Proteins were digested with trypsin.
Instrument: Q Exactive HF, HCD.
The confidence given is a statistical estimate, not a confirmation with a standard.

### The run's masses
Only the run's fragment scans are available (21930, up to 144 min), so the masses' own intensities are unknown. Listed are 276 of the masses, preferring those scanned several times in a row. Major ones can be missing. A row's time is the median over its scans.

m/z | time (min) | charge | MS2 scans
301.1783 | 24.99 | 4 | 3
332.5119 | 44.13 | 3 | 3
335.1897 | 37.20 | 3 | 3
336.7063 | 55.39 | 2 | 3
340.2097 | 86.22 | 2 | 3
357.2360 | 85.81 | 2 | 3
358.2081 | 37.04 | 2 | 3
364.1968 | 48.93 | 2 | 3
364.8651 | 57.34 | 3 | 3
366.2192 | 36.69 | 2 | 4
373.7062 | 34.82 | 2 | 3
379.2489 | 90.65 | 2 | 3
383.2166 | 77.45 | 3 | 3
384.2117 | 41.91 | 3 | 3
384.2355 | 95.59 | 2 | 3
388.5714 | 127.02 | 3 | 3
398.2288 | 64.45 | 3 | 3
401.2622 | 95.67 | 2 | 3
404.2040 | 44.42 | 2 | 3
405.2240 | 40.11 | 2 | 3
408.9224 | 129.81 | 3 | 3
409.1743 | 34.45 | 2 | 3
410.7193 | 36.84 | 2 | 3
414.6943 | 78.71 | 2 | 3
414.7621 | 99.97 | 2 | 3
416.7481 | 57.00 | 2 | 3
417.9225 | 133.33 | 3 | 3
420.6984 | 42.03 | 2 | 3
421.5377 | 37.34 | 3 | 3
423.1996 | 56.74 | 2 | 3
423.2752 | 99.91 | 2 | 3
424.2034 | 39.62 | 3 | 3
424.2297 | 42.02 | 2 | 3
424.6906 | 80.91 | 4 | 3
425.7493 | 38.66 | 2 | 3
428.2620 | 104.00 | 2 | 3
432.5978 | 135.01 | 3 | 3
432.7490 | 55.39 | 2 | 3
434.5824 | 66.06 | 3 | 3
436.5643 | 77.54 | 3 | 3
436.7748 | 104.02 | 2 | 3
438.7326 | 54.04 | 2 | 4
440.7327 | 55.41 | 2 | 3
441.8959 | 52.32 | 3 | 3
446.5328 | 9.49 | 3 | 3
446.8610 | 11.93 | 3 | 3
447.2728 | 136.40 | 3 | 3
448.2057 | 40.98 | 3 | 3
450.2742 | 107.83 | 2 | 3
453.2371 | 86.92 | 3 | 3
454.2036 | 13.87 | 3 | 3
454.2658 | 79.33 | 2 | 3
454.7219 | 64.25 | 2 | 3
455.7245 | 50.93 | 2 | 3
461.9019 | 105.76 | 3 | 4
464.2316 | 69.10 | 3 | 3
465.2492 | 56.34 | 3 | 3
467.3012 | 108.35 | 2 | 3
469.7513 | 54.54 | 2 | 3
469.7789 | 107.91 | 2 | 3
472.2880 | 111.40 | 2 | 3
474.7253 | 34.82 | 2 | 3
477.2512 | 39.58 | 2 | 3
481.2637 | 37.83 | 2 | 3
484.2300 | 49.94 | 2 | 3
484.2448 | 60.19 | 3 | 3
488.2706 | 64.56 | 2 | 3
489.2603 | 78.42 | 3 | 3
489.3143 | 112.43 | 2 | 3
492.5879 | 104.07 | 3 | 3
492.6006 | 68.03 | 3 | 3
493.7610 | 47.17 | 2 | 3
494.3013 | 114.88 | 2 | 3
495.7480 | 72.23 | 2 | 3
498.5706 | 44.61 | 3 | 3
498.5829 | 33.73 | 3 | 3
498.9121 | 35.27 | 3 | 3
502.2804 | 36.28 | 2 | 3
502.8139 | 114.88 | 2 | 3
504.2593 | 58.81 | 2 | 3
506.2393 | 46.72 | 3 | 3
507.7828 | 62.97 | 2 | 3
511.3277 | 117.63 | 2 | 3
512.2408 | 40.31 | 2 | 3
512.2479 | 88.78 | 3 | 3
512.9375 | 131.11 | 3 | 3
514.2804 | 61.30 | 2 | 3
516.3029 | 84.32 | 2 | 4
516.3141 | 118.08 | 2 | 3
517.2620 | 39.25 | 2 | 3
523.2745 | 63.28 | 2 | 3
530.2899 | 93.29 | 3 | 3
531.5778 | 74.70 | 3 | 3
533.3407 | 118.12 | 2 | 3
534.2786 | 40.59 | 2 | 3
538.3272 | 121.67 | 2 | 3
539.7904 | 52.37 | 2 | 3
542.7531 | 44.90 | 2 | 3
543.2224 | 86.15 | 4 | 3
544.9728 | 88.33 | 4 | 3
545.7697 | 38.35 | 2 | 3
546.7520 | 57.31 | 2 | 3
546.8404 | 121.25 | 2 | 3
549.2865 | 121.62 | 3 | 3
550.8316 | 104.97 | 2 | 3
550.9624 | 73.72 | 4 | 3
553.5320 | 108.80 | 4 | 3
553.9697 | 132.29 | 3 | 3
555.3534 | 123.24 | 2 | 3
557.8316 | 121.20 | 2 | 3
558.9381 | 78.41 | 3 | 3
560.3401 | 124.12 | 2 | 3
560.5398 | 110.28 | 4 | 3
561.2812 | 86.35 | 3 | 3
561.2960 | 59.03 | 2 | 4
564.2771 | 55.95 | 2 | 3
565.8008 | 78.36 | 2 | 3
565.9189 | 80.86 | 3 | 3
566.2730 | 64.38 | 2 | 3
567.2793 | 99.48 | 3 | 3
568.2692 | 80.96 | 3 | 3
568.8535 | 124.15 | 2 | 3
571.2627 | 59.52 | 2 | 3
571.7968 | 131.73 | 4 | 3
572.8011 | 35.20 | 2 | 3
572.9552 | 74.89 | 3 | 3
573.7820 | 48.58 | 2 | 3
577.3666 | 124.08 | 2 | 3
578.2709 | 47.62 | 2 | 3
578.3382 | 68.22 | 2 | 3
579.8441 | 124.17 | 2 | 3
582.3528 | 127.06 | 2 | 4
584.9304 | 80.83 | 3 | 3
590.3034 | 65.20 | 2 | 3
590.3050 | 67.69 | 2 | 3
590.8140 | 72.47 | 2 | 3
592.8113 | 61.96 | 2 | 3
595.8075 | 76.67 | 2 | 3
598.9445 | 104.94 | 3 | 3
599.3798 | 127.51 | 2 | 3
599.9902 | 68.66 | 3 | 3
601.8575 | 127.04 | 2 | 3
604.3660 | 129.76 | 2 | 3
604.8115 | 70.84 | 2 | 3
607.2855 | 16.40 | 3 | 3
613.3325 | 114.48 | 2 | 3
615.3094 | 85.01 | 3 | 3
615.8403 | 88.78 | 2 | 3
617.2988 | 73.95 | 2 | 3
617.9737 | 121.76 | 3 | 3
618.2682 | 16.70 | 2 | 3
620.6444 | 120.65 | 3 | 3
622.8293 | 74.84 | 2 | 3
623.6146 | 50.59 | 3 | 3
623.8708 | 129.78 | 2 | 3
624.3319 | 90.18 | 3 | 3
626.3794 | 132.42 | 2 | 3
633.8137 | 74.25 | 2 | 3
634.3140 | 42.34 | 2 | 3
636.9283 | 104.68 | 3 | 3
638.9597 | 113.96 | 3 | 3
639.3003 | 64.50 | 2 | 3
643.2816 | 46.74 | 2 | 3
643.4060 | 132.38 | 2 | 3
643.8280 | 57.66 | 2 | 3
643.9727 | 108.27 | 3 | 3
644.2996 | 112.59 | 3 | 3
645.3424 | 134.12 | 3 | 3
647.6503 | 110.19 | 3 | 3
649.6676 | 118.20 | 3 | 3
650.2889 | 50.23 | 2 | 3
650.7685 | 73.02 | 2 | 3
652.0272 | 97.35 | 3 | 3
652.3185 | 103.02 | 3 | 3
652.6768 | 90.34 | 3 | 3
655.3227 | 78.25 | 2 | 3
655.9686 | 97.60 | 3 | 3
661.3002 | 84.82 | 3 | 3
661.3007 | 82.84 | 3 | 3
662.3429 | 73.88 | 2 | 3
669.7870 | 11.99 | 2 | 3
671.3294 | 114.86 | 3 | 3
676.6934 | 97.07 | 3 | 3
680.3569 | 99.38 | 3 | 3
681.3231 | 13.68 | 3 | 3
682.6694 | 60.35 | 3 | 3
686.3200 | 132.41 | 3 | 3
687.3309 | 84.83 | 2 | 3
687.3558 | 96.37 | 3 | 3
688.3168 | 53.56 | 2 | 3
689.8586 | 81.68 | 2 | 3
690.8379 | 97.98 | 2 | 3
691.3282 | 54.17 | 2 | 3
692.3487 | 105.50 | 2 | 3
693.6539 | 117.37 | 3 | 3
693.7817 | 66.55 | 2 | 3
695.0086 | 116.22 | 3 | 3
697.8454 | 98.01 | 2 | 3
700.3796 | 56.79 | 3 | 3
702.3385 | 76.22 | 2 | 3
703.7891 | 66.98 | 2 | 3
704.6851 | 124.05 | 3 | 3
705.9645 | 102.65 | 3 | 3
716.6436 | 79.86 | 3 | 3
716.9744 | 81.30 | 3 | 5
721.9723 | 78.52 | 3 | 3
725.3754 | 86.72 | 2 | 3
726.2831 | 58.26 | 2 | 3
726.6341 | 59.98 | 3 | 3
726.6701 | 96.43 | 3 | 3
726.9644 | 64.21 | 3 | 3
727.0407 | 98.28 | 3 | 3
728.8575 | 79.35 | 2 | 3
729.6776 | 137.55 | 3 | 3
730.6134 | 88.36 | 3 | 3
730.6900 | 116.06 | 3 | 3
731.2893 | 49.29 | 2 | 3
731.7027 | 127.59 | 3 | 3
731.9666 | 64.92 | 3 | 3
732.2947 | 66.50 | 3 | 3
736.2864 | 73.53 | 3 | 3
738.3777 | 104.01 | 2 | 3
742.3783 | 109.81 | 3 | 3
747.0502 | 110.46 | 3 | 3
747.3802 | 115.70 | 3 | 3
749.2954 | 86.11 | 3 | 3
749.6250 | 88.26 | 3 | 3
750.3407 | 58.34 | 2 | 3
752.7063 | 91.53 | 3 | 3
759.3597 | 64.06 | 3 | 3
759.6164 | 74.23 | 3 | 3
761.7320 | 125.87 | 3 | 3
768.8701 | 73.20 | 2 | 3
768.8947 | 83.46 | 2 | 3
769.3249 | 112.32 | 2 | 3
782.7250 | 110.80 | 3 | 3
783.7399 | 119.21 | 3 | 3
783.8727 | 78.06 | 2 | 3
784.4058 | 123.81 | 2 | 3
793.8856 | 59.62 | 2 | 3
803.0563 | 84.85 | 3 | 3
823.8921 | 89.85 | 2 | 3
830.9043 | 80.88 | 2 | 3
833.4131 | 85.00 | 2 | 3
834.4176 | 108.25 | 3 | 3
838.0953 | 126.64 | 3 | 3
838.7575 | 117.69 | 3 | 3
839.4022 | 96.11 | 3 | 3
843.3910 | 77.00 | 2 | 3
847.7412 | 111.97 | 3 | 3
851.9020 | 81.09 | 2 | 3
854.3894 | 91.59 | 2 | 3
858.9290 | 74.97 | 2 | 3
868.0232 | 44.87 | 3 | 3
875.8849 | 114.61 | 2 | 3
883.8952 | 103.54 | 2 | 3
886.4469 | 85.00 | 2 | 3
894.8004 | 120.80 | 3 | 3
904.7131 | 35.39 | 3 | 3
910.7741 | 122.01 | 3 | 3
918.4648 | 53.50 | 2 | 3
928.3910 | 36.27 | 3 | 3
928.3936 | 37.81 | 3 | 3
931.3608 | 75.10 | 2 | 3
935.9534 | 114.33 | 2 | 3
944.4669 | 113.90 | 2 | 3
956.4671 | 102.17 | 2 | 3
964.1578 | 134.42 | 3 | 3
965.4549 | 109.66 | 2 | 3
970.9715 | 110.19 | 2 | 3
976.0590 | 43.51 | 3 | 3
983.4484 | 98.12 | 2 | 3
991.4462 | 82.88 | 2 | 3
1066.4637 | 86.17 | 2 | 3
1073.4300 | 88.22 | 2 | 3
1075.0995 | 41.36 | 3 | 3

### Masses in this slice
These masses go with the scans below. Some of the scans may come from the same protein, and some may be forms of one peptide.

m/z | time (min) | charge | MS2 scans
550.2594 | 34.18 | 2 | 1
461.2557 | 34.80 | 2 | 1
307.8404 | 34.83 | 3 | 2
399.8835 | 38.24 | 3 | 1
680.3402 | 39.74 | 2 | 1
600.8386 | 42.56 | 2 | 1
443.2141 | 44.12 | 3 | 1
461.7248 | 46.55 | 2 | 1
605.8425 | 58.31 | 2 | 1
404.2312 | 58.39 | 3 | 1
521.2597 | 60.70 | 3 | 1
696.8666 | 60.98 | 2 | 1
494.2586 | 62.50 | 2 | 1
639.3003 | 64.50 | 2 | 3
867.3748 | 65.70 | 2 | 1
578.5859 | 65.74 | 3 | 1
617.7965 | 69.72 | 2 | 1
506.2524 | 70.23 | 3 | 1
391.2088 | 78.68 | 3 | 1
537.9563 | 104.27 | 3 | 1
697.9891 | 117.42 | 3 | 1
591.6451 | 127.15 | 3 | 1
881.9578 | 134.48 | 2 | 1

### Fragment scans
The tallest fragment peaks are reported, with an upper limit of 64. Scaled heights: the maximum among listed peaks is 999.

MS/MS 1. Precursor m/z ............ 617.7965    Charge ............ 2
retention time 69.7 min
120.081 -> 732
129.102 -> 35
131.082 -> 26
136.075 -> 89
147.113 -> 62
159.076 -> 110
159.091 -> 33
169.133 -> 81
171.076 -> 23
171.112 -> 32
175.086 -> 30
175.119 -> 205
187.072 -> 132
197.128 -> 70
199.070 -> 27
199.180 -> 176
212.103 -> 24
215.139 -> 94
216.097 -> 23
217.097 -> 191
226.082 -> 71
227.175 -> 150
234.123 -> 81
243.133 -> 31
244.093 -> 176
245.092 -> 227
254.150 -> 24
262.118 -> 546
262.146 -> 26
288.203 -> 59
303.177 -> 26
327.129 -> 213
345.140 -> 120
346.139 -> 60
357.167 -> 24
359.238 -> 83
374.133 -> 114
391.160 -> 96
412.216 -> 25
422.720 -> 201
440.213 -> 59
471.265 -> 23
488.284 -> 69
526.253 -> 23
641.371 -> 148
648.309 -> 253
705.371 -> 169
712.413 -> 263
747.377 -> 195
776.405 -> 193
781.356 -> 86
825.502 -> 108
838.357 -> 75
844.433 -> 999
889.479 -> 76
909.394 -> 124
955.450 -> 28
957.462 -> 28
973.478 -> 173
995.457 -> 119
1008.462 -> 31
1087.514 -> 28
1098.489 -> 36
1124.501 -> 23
Possible identities:
1. FNEPVC(cam)EALR (confident, 99%)
Assigned peaks: 844.43: y_7; 120.08: immonium F; 262.12: b_2; 648.31: y_5; 245.09: b_2-NH3; 175.12: y_1; 422.72: y_7(2+); 747.38: y_6; 244.09: NE internal; 973.48: y_8; 374.13: b_3-NH3; 391.16: b_3; 359.24: y_3; 234.12: a_2; 169.13: PV-CO internal; 226.08: NE-H2O internal; 197.13: PV internal; 488.28: y_4; 288.20: y_2; 440.21: NEPV internal; 955.45: y_8-H2O; 1087.51: y_9; 216.10: NE-CO internal

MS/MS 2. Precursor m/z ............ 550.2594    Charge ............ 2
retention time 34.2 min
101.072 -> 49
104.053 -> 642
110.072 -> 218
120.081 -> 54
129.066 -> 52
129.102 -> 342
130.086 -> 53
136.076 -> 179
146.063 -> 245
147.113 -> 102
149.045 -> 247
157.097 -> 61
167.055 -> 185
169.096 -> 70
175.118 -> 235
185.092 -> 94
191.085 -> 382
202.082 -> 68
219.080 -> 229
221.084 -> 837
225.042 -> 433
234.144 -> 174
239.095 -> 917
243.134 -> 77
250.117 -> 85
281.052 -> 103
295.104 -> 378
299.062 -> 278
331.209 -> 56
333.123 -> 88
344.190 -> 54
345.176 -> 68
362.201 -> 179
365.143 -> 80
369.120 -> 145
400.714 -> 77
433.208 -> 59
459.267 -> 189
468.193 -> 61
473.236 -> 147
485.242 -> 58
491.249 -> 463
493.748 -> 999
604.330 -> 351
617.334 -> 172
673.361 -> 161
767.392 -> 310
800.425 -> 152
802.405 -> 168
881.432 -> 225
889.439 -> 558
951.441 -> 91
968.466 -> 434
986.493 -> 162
Possible identities:
1. MSNYIEQSK (confident, 99%)
Assigned peaks: 104.05: immonium M; 491.25: y_4; 968.47: y_8; 191.09: a_2; 604.33: y_5; 129.10: y_1-H2O; 767.39: y_6; 219.08: b_2; 881.43: y_7; 362.20: y_3; 136.08: immonium Y; 234.14: y_2; 473.24: y_4-H2O; 147.11: y_1; 951.44: y_8-NH3; 333.12: b_3; 365.14: SNY internal; 345.18: y_3-NH3; 344.19: y_3-H2O; 130.09: y_1-NH3; 101.07: immonium Q

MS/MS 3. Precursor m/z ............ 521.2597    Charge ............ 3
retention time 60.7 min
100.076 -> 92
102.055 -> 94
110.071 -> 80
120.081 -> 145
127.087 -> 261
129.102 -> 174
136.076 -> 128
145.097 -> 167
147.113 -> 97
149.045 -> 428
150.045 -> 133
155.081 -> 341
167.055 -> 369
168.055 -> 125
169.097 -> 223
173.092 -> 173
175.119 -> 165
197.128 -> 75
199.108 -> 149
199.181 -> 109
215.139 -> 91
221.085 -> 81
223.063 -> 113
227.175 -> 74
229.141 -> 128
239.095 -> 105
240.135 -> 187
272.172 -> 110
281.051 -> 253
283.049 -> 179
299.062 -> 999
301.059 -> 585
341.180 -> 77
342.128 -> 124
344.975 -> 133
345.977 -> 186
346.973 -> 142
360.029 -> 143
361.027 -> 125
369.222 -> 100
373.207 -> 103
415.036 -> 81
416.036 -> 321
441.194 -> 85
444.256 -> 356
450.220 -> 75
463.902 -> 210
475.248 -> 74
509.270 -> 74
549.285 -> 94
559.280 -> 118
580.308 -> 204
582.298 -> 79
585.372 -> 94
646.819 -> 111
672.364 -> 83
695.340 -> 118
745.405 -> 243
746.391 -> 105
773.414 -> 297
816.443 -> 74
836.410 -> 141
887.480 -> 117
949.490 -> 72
Possible identities:
1. ATPEDVITESDKTR (fairly confident, 90%)
Assigned peaks: 155.08: b_2-H2O; 463.90: y_12(3+); 173.09: b_2; 145.10: a_2; 175.12: y_1; 836.41: y_7; 695.34: y_12(2+); 646.82: y_11(2+); 102.06: immonium E; 582.30: y_10(2+); 475.25: y_8(2+); 949.49: y_8

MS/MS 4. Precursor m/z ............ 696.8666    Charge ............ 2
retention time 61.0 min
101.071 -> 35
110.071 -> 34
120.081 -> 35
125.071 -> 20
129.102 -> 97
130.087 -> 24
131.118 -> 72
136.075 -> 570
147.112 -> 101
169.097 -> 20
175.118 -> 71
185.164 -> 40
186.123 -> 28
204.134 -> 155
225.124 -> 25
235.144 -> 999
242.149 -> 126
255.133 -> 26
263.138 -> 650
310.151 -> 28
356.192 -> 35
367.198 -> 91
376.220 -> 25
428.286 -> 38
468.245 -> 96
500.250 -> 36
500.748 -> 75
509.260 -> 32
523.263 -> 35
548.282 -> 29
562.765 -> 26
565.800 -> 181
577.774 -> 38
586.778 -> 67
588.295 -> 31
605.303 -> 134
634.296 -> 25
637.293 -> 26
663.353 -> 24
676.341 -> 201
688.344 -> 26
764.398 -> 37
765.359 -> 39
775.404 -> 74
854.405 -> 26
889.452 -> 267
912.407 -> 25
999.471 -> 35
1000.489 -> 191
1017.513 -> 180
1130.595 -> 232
Possible identities:
1. YVIQNVAHTYGK (confident, 99%)
Assigned peaks: 235.14: a_2; 263.14: b_2; 136.08: immonium Y; 889.45: y_8; 1130.60: y_10; 676.34: y_6; 1000.49: y_9-NH3; 565.80: y_10(2+); 1017.51: y_9; 204.13: y_2; 605.30: y_5; 242.15: IQ internal; 147.11: y_1; 129.10: y_1-H2O; 468.25: y_4; 367.20: y_3; 500.75: y_9-NH3(2+); 775.40: y_7; 500.25: y_9-H2O(2+); 101.07: immonium Q; 356.19: IQN internal; 110.07: immonium H; 509.26: y_9(2+); 310.15: AHT internal; 186.12: y_2-H2O; 376.22: b_3; 130.09: y_1-NH3

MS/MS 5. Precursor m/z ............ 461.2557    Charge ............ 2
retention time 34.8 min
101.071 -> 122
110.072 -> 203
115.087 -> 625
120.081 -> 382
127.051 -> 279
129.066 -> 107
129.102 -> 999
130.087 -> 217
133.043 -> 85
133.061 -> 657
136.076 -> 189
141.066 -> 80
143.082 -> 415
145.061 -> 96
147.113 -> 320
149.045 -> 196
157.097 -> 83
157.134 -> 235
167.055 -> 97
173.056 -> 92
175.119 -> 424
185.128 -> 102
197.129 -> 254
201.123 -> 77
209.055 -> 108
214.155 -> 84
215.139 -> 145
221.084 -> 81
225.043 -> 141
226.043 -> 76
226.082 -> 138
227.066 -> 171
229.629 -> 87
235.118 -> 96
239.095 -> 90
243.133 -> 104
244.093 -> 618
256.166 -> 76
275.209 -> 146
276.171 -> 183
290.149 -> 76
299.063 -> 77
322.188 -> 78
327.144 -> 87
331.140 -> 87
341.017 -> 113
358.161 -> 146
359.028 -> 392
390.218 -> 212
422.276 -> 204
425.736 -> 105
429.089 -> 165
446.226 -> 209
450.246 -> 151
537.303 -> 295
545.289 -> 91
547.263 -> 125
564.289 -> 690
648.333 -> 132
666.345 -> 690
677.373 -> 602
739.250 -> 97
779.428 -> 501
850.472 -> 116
Possible identities:
1. AAIEDFKK (confident, 99%)
Assigned peaks: 129.10: y_1-H2O; 666.35: y_5; 115.09: a_2; 779.43: y_6; 143.08: b_2; 120.08: immonium F; 147.11: y_1; 537.30: y_4; 130.09: y_1-NH3; 390.22: y_6(2+); 422.28: y_3; 358.16: IED internal; 275.21: y_2; 648.33: y_5-H2O; 850.47: y_7; 425.74: y_7(2+); 256.17: b_3

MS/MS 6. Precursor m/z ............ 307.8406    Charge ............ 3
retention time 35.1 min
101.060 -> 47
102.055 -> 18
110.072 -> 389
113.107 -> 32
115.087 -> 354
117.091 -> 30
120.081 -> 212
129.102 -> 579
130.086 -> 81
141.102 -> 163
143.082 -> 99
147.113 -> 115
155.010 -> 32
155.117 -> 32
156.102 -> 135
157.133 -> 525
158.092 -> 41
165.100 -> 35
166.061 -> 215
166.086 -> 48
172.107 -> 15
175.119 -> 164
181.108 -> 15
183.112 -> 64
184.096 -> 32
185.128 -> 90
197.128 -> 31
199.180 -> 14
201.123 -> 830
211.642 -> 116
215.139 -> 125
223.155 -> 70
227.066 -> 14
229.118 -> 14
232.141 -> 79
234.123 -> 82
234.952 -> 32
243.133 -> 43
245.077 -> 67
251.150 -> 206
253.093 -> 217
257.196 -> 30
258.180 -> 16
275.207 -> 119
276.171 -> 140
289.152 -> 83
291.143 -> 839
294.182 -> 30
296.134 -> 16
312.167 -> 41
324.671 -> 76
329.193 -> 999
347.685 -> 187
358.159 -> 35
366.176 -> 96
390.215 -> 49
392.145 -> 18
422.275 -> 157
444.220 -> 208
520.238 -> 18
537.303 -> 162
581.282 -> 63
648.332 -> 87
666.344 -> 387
Same neutral mass as scan 5, in a different charge state and at about the same time. The peaks in common include scan 5's b_2, y_1, y_2, y_3, y_4, y_5 and y_6(2+).
Possible identities:
1. AAIEDFKK (confident, 99%)
Assigned peaks: 129.10: y_1-H2O; 666.34: y_5; 115.09: a_2; 120.08: immonium F; 537.30: y_4; 422.28: y_3; 275.21: y_2; 211.64: y_3(2+); 147.11: y_1; 143.08: b_2; 648.33: y_5-H2O; 130.09: y_1-NH3; 324.67: y_5-H2O(2+); 390.22: y_6(2+); 358.16: IED internal; 257.20: y_2-H2O; 392.15: EDF internal; 102.06: immonium E; 520.24: EDFK internal; 258.18: y_2-NH3

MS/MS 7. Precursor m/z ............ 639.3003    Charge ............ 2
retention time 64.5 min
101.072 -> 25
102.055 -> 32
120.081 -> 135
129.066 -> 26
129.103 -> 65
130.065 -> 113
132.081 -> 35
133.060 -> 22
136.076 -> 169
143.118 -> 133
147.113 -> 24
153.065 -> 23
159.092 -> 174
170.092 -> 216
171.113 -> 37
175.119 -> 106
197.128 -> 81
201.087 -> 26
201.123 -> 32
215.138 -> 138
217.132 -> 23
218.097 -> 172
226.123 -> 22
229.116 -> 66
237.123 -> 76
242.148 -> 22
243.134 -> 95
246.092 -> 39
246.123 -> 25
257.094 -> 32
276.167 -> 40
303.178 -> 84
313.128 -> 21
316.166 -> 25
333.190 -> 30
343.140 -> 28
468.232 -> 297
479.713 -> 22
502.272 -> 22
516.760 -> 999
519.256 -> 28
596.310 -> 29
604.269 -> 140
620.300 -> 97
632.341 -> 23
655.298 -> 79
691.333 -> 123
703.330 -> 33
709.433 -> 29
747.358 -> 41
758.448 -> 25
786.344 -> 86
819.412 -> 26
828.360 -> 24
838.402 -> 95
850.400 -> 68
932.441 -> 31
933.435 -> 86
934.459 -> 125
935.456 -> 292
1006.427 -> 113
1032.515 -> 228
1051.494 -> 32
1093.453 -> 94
Possible identities:
1. NMPPFATGETGR (confident, 99%)
Assigned peaks: 516.76: y_10(2+); 468.23: y_9(2+); 935.46: y_9; 1032.52: y_10; 218.10: a_2; 120.08: immonium F; 691.33: y_7; 175.12: y_1; 620.30: y_6; 838.40: y_8; 246.09: b_2; 102.06: immonium E; 333.19: y_3; 343.14: b_3; 519.26: y_5; 316.17: y_3-NH3

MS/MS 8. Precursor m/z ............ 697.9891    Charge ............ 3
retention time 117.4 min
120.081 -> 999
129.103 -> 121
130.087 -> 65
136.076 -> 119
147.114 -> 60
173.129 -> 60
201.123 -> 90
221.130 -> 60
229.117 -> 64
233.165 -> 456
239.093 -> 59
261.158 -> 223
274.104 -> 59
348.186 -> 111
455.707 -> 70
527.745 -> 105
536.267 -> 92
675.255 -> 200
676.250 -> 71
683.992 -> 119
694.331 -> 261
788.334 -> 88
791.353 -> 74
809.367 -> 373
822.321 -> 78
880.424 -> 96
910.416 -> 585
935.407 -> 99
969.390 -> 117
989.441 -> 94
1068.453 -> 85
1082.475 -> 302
Possible identities:
1. IFGSDHMFFVTN(deam)GTSTSNK isolated at M+1 (fairly confident, 85%)
Assigned peaks: 120.08: immonium F; 910.42: y_9; 233.17: a_2; 809.37: y_8; 1082.48: b_9; 694.33: y_7; 261.16: b_2; 129.10: y_1-H2O; 348.19: y_3; 935.41: b_8; 989.44: y_18(2+); 536.27: y_5; 201.12: VT internal; 788.33: b_7; 791.35: y_8-H2O; 455.71: y_9(2+); 130.09: y_1-NH3; 173.13: VT-CO internal; 147.11: y_1; 274.10: TN(deam)G internal

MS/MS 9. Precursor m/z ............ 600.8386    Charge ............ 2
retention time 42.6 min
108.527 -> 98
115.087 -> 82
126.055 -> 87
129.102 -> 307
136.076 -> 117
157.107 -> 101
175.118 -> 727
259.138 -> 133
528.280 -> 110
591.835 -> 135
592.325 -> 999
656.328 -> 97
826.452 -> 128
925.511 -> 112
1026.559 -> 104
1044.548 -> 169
Possible identities:
1. RLEEQGLVTR (confident, 99%)
Assigned peaks: 592.33: precursor-NH3(2+); 175.12: y_1; 1044.55: y_9; 591.84: precursor-H2O(2+); 259.14: y_2-NH3; 826.45: b_7; 925.51: b_8; 528.28: b_4; 1026.56: b_9; 157.11: y_1-H2O; 656.33: b_5

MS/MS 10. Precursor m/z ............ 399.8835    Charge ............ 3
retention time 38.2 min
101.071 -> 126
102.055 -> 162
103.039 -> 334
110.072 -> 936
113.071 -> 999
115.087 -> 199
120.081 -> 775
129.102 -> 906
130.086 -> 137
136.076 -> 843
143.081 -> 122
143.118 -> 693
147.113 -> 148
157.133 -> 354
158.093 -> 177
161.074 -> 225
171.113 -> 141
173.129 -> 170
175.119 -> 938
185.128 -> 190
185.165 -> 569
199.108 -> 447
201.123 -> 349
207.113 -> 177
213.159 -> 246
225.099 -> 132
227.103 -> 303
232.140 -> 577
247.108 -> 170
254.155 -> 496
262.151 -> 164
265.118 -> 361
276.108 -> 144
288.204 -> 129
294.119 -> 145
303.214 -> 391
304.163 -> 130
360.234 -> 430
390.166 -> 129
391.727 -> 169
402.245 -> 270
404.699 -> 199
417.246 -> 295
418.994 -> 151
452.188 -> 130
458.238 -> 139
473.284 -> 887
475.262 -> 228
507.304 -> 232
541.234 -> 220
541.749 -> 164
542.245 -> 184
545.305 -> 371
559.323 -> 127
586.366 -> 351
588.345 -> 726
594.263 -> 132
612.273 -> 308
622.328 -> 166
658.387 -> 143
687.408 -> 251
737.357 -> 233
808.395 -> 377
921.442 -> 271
Possible identities:
1. HTGSSAALANIR (confident, 99%)
Assigned peaks: 175.12: y_1; 110.07: immonium H; 473.28: y_4; 586.37: y_5; 612.27: b_7; 402.25: y_3; 541.23: b_6; 158.09: y_1-NH3; 594.26: b_7-H2O; 452.19: b_5-H2O; 288.20: y_2

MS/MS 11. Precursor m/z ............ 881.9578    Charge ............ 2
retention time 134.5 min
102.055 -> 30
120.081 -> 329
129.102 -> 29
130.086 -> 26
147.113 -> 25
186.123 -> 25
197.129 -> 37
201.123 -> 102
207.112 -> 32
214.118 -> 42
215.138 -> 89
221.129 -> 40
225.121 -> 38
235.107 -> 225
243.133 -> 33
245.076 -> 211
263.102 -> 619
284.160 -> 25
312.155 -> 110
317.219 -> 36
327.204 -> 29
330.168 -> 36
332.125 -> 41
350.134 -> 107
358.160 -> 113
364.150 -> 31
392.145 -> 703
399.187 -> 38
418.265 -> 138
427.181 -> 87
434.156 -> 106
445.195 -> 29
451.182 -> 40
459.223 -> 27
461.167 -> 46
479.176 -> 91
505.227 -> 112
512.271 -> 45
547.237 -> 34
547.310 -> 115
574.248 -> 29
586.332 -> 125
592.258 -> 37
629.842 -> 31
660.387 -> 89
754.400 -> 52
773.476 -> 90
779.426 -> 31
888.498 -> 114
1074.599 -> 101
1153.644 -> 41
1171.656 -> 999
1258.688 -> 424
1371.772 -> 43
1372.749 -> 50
Possible identities:
1. FDELSPSVDLLETGIK (confident, 99%)
Assigned peaks: 1171.66: y_11; 392.15: b_3; 263.10: b_2; 1258.69: y_12; 120.08: immonium F; 235.11: a_2; 245.08: DE internal; 418.27: y_4; 586.33: y_11(2+); 547.31: y_5; 888.50: y_8; 358.16: DEL internal; 505.23: b_4; 312.16: ELS-H2O internal; 201.12: LS internal; 1074.60: y_10; 773.48: y_7; 660.39: y_6; 215.14: EL-CO internal; 512.27: PSVDL internal; 1371.77: y_13; 1153.64: y_11-H2O; 225.12: EL-H2O internal; 399.19: PSVD internal; 592.26: b_5; 330.17: ELS internal; 317.22: y_3; 243.13: EL internal; 629.84: y_12(2+); 364.15: a_3; 102.06: immonium E; 445.20: DELS internal; 574.25: b_5-H2O; 129.10: y_1-H2O; 130.09: y_1-NH3; 284.16: PSV internal; 147.11: y_1

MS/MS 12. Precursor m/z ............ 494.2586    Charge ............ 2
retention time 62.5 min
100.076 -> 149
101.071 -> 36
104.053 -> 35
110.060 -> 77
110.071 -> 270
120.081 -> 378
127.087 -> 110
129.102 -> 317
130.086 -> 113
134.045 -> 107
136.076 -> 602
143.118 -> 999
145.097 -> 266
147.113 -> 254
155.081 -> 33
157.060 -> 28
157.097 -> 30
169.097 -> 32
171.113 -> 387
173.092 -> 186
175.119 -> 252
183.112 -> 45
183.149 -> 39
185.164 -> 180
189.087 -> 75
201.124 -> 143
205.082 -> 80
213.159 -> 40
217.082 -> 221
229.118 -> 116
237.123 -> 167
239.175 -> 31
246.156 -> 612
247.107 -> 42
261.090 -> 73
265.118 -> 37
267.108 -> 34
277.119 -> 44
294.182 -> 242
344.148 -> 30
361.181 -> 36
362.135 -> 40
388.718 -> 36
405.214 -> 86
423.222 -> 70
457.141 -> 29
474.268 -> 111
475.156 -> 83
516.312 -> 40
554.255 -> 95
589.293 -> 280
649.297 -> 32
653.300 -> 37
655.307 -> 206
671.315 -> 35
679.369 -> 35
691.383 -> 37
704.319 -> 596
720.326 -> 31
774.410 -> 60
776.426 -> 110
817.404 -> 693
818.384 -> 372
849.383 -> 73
Possible identities:
1. VAIDDLEGR (confident, 99%)
Assigned peaks: 143.12: a_2; 817.40: y_7; 704.32: y_6; 171.11: b_2; 589.29: y_5; 175.12: y_1; 474.27: y_4; 361.18: y_3; 344.15: y_6-NH3(2+)

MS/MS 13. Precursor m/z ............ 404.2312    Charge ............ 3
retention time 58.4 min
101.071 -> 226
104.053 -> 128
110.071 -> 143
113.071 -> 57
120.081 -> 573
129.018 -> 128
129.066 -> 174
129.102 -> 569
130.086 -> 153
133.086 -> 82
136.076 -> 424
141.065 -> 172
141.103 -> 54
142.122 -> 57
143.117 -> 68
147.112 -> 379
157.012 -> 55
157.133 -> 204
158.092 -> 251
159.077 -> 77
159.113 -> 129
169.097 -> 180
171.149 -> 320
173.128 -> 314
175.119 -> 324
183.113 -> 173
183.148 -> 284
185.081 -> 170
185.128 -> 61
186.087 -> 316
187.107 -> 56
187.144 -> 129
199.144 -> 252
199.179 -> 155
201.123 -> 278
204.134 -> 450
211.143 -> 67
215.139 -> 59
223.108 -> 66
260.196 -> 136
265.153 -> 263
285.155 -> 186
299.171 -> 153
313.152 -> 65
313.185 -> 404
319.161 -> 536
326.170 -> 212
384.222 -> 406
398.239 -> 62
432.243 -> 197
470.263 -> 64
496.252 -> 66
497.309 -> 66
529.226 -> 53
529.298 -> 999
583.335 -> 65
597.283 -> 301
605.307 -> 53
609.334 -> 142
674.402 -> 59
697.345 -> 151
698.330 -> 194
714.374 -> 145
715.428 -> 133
Possible identities:
1. VVNALGQPIDGK (confident, 99%)
Assigned peaks: 529.30: y_5; 129.10: y_1-H2O; 319.16: y_3; 204.13: y_2; 384.22: b_4; 313.19: b_3; 147.11: y_1; 171.15: a_2; 265.15: y_5(2+); 199.14: b_2; 101.07: immonium Q; 326.17: PID internal; 432.24: y_4; 285.16: VNA internal; 130.09: y_1-NH3; 299.17: NAL internal; 697.35: y_7-NH3; 714.37: y_7; 497.31: b_5; 398.24: VNAL internal; 187.11: y_2-NH3

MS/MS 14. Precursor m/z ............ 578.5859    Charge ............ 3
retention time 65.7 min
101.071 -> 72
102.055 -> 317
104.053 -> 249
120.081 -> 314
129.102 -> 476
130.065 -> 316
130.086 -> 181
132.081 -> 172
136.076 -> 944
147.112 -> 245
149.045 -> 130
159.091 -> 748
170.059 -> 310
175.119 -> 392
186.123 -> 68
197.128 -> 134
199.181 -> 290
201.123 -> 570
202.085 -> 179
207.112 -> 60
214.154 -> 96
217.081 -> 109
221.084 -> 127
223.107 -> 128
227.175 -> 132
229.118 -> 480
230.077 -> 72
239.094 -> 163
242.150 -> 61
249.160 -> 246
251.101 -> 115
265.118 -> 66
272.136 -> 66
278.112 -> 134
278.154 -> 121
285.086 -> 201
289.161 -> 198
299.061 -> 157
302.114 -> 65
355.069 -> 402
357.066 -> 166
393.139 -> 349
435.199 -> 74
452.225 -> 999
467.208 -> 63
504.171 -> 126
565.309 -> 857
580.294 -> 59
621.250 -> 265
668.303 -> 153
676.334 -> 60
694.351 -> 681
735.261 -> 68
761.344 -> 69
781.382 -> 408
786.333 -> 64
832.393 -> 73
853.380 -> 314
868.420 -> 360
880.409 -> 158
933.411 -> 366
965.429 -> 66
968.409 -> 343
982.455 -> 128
Possible identities:
1. VEYNDMNSSELYNR (confident, 99%)
Assigned peaks: 452.23: y_3; 136.08: immonium Y; 565.31: y_4; 694.35: y_5; 201.12: a_2; 229.12: b_2; 781.38: y_6; 175.12: y_1; 868.42: y_7; 393.14: YND internal; 102.06: immonium E; 621.25: b_5; 104.05: immonium M; 289.16: y_2; 278.11: YN internal; 982.46: y_8; 217.08: SE internal; 435.20: y_3-NH3; 230.08: ND internal; 735.26: b_6-NH3; 965.43: y_8-NH3; 272.14: y_2-NH3; 676.33: y_5-H2O

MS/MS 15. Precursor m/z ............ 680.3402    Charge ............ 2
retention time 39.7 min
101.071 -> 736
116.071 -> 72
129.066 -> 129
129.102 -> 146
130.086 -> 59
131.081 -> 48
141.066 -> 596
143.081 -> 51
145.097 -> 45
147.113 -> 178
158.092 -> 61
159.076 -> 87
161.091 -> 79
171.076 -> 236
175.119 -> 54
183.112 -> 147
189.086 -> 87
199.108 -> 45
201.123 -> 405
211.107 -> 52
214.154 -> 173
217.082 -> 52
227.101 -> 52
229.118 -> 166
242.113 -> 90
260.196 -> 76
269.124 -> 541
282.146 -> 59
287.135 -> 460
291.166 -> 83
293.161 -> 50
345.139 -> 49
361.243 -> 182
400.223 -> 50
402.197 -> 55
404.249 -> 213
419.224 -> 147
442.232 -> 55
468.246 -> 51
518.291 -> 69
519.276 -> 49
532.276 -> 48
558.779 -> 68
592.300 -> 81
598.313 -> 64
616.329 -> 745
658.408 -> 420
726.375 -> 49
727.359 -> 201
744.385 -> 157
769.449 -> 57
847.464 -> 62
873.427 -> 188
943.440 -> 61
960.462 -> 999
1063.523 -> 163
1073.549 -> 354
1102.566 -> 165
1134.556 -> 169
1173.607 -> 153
Possible identities:
1. GTQISEQPDGSLK (confident, 99%)
Assigned peaks: 960.46: y_9; 616.33: y_6; 101.07: immonium Q; 141.07: b_2-H2O; 269.12: b_3-H2O; 287.14: b_3; 201.12: IS internal; 1073.55: y_10; 404.25: y_4; 727.36: y_7-NH3; 873.43: y_8; 147.11: y_1; 744.39: y_7; 183.11: IS-H2O internal; 129.10: y_1-H2O; 159.08: b_2; 189.09: SE-CO internal; 592.30: y_11-H2O(2+); 260.20: y_2; 598.31: y_6-H2O; 943.44: y_9-NH3; 130.09: y_1-NH3; 217.08: SE internal; 400.22: b_4; 519.28: y_5; 726.38: y_7-H2O; 345.14: SEQ internal; 131.08: a_2

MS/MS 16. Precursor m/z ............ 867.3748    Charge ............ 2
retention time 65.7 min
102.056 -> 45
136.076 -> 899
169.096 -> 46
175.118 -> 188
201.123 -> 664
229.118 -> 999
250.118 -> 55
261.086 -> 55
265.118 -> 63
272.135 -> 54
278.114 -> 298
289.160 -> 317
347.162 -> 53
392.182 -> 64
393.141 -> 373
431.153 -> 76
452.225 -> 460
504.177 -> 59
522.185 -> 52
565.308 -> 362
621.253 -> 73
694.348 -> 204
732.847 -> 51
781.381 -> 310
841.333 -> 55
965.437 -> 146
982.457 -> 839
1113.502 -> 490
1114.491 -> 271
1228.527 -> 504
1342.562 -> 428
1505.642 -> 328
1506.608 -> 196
Same neutral mass as scan 14, in a different charge state and at about the same time. Recurring here: scan 14's b_5, y_1, y_2, y_3, y_4, y_5, y_6 and y_8.
Possible identities:
1. VEYNDMNSSELYNR (confident, 99%)
Assigned peaks: 229.12: b_2; 136.08: immonium Y; 982.46: y_8; 201.12: a_2; 1228.53: y_10; 1113.50: y_9; 452.23: y_3; 1342.56: y_11; 393.14: YND internal; 565.31: y_4; 1505.64: y_12; 289.16: y_2; 781.38: y_6; 278.11: YN internal; 694.35: y_5; 175.12: y_1; 965.44: y_8-NH3; 621.25: b_5; 392.18: b_3; 250.12: YN-CO internal; 272.14: y_2-NH3; 522.19: EYND internal; 102.06: immonium E

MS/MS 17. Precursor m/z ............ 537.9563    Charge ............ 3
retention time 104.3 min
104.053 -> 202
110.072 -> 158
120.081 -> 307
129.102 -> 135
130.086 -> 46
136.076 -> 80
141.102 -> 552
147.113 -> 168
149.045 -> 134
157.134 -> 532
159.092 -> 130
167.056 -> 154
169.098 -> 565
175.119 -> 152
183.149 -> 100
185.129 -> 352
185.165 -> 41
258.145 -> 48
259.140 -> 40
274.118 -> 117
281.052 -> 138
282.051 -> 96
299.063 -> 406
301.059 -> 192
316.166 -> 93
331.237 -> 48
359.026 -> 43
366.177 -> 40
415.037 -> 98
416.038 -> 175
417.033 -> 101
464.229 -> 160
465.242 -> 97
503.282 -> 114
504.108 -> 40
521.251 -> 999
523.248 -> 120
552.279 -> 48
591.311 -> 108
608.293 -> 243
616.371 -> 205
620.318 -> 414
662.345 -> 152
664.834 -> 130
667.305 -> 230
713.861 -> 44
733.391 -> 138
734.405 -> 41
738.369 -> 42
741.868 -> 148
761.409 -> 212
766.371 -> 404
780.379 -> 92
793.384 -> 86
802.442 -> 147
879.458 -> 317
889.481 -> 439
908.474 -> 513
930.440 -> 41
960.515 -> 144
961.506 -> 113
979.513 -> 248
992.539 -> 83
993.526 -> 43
Possible identities:
1. VSDIHDVILVGGMTR (confident, 99%)
Assigned peaks: 521.25: y_5; 169.10: b_2-H2O; 620.32: y_6; 766.37: b_7; 879.46: b_8; 667.31: b_6; 104.05: immonium M; 464.23: y_4; 110.07: immonium H; 175.12: y_1; 992.54: b_9; 552.28: b_5; 259.14: y_2-NH3; 366.18: DIH internal
Probable co-eluting peptide: LASWLNLEK [z=2] - 147.11: y_1; 185.13: b_2; 503.28: y_4; 802.44: y_6; 889.48: y_7; 960.52: y_8

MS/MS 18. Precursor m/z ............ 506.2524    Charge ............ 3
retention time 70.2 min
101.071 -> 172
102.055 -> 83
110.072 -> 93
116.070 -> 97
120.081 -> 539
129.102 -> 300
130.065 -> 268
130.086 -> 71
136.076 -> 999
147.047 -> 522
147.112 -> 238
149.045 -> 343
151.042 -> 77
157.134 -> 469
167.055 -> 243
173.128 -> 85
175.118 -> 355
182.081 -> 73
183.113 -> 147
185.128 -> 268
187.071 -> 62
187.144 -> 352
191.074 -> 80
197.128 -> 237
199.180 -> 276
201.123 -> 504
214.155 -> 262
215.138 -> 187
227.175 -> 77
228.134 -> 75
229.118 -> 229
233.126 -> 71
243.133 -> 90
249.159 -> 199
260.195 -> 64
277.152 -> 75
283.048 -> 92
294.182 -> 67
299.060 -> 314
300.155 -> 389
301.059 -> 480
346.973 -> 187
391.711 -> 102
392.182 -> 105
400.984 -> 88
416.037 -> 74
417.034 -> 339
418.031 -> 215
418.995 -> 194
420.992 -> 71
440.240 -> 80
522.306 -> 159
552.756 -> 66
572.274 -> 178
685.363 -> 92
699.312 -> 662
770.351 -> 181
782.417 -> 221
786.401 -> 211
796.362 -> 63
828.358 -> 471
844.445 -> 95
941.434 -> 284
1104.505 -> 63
Possible identities:
1. LADLYLEGSDQHR (confident, 99%)
Assigned peaks: 136.08: immonium Y; 699.31: y_6; 828.36: y_7; 157.13: a_2; 300.16: b_3; 175.12: y_1; 941.43: y_8; 185.13: b_2; 101.07: immonium Q; 392.18: DLY internal; 110.07: immonium H; 102.06: immonium E; 440.24: y_3; 552.76: y_9(2+); 1104.51: y_9

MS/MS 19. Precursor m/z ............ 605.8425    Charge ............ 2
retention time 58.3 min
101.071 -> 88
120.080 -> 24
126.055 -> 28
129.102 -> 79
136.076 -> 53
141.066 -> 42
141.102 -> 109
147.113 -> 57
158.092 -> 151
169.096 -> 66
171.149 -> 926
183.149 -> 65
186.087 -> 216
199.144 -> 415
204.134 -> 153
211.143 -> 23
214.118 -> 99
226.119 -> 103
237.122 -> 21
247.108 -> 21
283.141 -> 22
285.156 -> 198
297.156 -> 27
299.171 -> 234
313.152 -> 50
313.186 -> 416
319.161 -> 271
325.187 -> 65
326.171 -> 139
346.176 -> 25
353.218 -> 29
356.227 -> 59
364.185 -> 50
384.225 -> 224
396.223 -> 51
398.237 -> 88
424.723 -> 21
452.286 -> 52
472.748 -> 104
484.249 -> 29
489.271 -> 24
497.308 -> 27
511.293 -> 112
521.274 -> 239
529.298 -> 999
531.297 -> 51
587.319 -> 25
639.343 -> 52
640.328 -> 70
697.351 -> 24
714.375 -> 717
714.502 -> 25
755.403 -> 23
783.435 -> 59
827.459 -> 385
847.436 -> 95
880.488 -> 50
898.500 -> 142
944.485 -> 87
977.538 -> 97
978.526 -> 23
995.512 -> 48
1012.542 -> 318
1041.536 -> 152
The same neutral mass as scan 13, in a different charge state and at about the same time. Recurring here: that scan's b_3, b_4, b_5, y_1, y_2, y_3, y_5 and y_7.
Possible identities:
1. VVNALGQPIDGK (confident, 99%)
Assigned peaks: 529.30: y_5; 171.15: a_2; 714.38: y_7; 313.19: b_3; 199.14: b_2; 827.46: y_8; 1012.54: y_10; 319.16: y_3; 299.17: NAL internal; 384.23: b_4; 186.09: NA internal; 285.16: VNA internal; 204.13: y_2; 158.09: NA-CO internal; 898.50: y_9; 326.17: PID internal; 226.12: QP internal; 214.12: VN internal; 101.07: immonium Q; 398.24: VNAL internal; 129.10: y_1-H2O; 640.33: y_6-NH3; 183.15: PI-CO internal; 356.23: a_4; 147.11: y_1; 639.34: y_6-H2O; 880.49: y_9-H2O; 995.51: y_10-NH3; 497.31: b_5; 697.35: y_7-NH3; 211.14: PI internal; 283.14: GQP internal
Probable co-eluting peptide: APQVYTIPPPKEQM(ox)AK [z=3] - 169.10: b_2; 297.16: b_3; 396.22: b_4; 847.44: y_7; 944.49: y_8; 1041.54: y_9

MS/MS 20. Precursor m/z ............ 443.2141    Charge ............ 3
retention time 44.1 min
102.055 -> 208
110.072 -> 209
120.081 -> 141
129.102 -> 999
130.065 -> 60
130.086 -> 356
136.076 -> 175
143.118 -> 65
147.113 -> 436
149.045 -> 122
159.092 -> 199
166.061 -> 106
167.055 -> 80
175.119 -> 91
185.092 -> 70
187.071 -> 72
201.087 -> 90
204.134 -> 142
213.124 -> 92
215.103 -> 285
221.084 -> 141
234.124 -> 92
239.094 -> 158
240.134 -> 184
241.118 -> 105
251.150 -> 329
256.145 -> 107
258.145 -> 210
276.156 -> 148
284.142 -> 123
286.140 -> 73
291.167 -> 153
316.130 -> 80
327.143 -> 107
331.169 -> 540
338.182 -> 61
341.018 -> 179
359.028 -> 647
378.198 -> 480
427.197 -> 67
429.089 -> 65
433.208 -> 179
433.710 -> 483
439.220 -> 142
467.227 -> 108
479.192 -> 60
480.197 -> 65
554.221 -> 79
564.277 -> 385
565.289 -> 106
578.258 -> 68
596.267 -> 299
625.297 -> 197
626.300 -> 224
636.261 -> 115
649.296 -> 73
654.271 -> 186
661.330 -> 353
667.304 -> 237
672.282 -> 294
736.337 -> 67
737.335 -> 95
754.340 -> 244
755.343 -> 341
Possible identities:
1. IHSEEAPWSSGK (confident, 99%)
Assigned peaks: 129.10: y_1-H2O; 331.17: y_6(2+); 378.20: y_4; 147.11: y_1; 564.28: y_5; 130.09: y_1-NH3; 661.33: y_6; 251.15: b_2; 596.27: b_5; 667.30: b_6; 110.07: immonium H; 102.06: immonium E; 159.09: immonium W; 291.17: y_3; 204.13: y_2; 467.23: b_4; 649.30: b_6-H2O; 578.26: b_5-H2O; 338.18: b_3

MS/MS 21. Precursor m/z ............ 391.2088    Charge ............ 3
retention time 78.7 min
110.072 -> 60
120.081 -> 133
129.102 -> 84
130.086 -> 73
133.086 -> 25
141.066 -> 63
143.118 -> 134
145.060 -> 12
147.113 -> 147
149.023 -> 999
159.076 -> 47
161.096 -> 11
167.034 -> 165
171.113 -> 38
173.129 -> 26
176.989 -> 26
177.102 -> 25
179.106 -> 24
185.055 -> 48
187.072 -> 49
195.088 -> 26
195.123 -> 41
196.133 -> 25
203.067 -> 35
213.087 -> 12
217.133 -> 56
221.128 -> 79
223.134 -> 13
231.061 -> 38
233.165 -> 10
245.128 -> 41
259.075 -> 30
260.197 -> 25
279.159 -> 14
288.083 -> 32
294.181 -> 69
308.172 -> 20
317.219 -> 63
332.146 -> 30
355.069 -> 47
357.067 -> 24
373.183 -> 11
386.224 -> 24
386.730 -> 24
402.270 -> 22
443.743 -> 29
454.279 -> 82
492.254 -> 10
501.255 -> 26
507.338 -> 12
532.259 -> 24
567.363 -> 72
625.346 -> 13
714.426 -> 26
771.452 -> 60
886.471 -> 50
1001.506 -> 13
Possible identities:
1. VADDGFLHGIK (confident, 99%)
Assigned peaks: 147.11: y_1; 143.12: a_2; 120.08: immonium F; 129.10: y_1-H2O; 454.28: y_4; 130.09: y_1-NH3; 567.36: y_5; 317.22: y_3; 110.07: immonium H; 771.45: y_7; 886.47: y_8; 171.11: b_2; 288.08: DDG internal; 443.74: y_8(2+); 714.43: y_6; 501.26: y_9(2+); 260.20: y_2; 308.17: LHG internal; 1001.51: y_9; 492.25: y_9-H2O(2+)

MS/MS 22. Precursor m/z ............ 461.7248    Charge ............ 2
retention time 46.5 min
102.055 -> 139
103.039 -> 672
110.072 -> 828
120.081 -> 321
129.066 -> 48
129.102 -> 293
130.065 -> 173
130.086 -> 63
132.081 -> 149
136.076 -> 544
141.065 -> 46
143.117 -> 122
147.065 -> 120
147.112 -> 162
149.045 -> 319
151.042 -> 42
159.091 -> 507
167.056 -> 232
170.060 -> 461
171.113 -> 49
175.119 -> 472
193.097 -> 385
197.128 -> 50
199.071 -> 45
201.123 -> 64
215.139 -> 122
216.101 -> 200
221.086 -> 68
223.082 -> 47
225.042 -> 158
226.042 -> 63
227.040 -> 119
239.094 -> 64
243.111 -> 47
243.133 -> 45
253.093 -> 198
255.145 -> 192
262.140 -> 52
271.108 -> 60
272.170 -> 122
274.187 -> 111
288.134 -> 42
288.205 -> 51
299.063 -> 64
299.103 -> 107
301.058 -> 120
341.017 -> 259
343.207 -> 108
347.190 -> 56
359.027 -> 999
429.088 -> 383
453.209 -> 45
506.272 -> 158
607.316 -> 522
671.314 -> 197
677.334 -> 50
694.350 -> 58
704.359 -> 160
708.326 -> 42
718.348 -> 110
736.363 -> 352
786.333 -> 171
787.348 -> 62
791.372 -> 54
Possible identities:
1. WETYAPR (confident, 99%)
Assigned peaks: 136.08: immonium Y; 607.32: y_5; 159.09: immonium W; 175.12: y_1; 736.36: y_6; 255.15: y_2-NH3; 506.27: y_4; 102.06: immonium E; 272.17: y_2; 718.35: y_6-H2O; 343.21: y_3; 453.21: precursor-NH3(2+); 288.13: a_2

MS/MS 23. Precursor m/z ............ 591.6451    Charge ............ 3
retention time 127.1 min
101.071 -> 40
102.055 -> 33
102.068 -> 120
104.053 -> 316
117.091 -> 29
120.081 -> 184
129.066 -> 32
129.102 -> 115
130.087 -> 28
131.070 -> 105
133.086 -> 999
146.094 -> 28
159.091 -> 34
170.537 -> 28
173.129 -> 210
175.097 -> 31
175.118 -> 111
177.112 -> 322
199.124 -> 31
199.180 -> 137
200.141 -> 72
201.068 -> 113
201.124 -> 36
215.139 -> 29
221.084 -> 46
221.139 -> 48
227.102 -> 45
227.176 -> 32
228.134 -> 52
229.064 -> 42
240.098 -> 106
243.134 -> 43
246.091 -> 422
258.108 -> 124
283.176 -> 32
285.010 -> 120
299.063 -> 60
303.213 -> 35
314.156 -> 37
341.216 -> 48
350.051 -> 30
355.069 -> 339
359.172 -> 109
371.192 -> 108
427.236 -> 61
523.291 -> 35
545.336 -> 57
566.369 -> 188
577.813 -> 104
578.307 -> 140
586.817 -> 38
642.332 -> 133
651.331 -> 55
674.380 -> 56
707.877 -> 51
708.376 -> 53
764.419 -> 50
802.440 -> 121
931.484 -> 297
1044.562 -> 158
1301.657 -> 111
Possible identities:
1. MNLIEQIEQEEIKR (confident, 99%)
Assigned peaks: 246.09: b_2; 104.05: immonium M; 931.48: y_7; 1044.56: y_8; 578.31: y_9-NH3(2+); 642.33: y_10-H2O(2+); 802.44: y_6; 1301.66: y_10; 175.12: y_1; 359.17: b_3; 371.19: IEQ internal; 577.81: y_9-H2O(2+); 200.14: y_3-NH3(2+); 545.34: y_4; 674.38: y_5; 651.33: y_10(2+); 708.38: y_11(2+) isotope; 707.88: y_11(2+); 764.42: y_12(2+); 341.22: NLI internal; 229.06: b_2-NH3; 101.07: immonium Q; 586.82: y_9(2+); 303.21: y_2; 102.06: immonium E

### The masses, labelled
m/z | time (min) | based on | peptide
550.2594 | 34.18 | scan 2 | MSNYIEQSK
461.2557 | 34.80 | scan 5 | AAIEDFKK
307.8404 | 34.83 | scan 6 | AAIEDFKK
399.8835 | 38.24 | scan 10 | HTGSSAALANIR
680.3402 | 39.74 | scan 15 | GTQISEQPDGSLK
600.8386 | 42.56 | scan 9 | RLEEQGLVTR
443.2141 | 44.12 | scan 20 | IHSEEAPWSSGK
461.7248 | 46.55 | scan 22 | WETYAPR
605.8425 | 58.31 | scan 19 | VVNALGQPIDGK
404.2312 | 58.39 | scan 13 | VVNALGQPIDGK
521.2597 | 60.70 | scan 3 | ATPEDVITESDKTR
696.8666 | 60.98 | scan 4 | YVIQNVAHTYGK
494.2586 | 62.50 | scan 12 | VAIDDLEGR
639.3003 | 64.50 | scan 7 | NMPPFATGETGR
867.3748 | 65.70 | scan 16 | VEYNDMNSSELYNR
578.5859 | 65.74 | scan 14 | VEYNDMNSSELYNR
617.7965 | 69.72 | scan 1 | FNEPVC(cam)EALR
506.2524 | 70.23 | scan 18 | LADLYLEGSDQHR
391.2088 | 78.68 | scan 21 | VADDGFLHGIK
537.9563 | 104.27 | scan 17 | VSDIHDVILVGGMTR
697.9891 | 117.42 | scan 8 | IFGSDHMFFVTN(deam)GTSTSNK isolated at M+1
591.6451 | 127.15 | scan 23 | MNLIEQIEQEEIKR
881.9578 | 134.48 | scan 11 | FDELSPSVDLLETGIK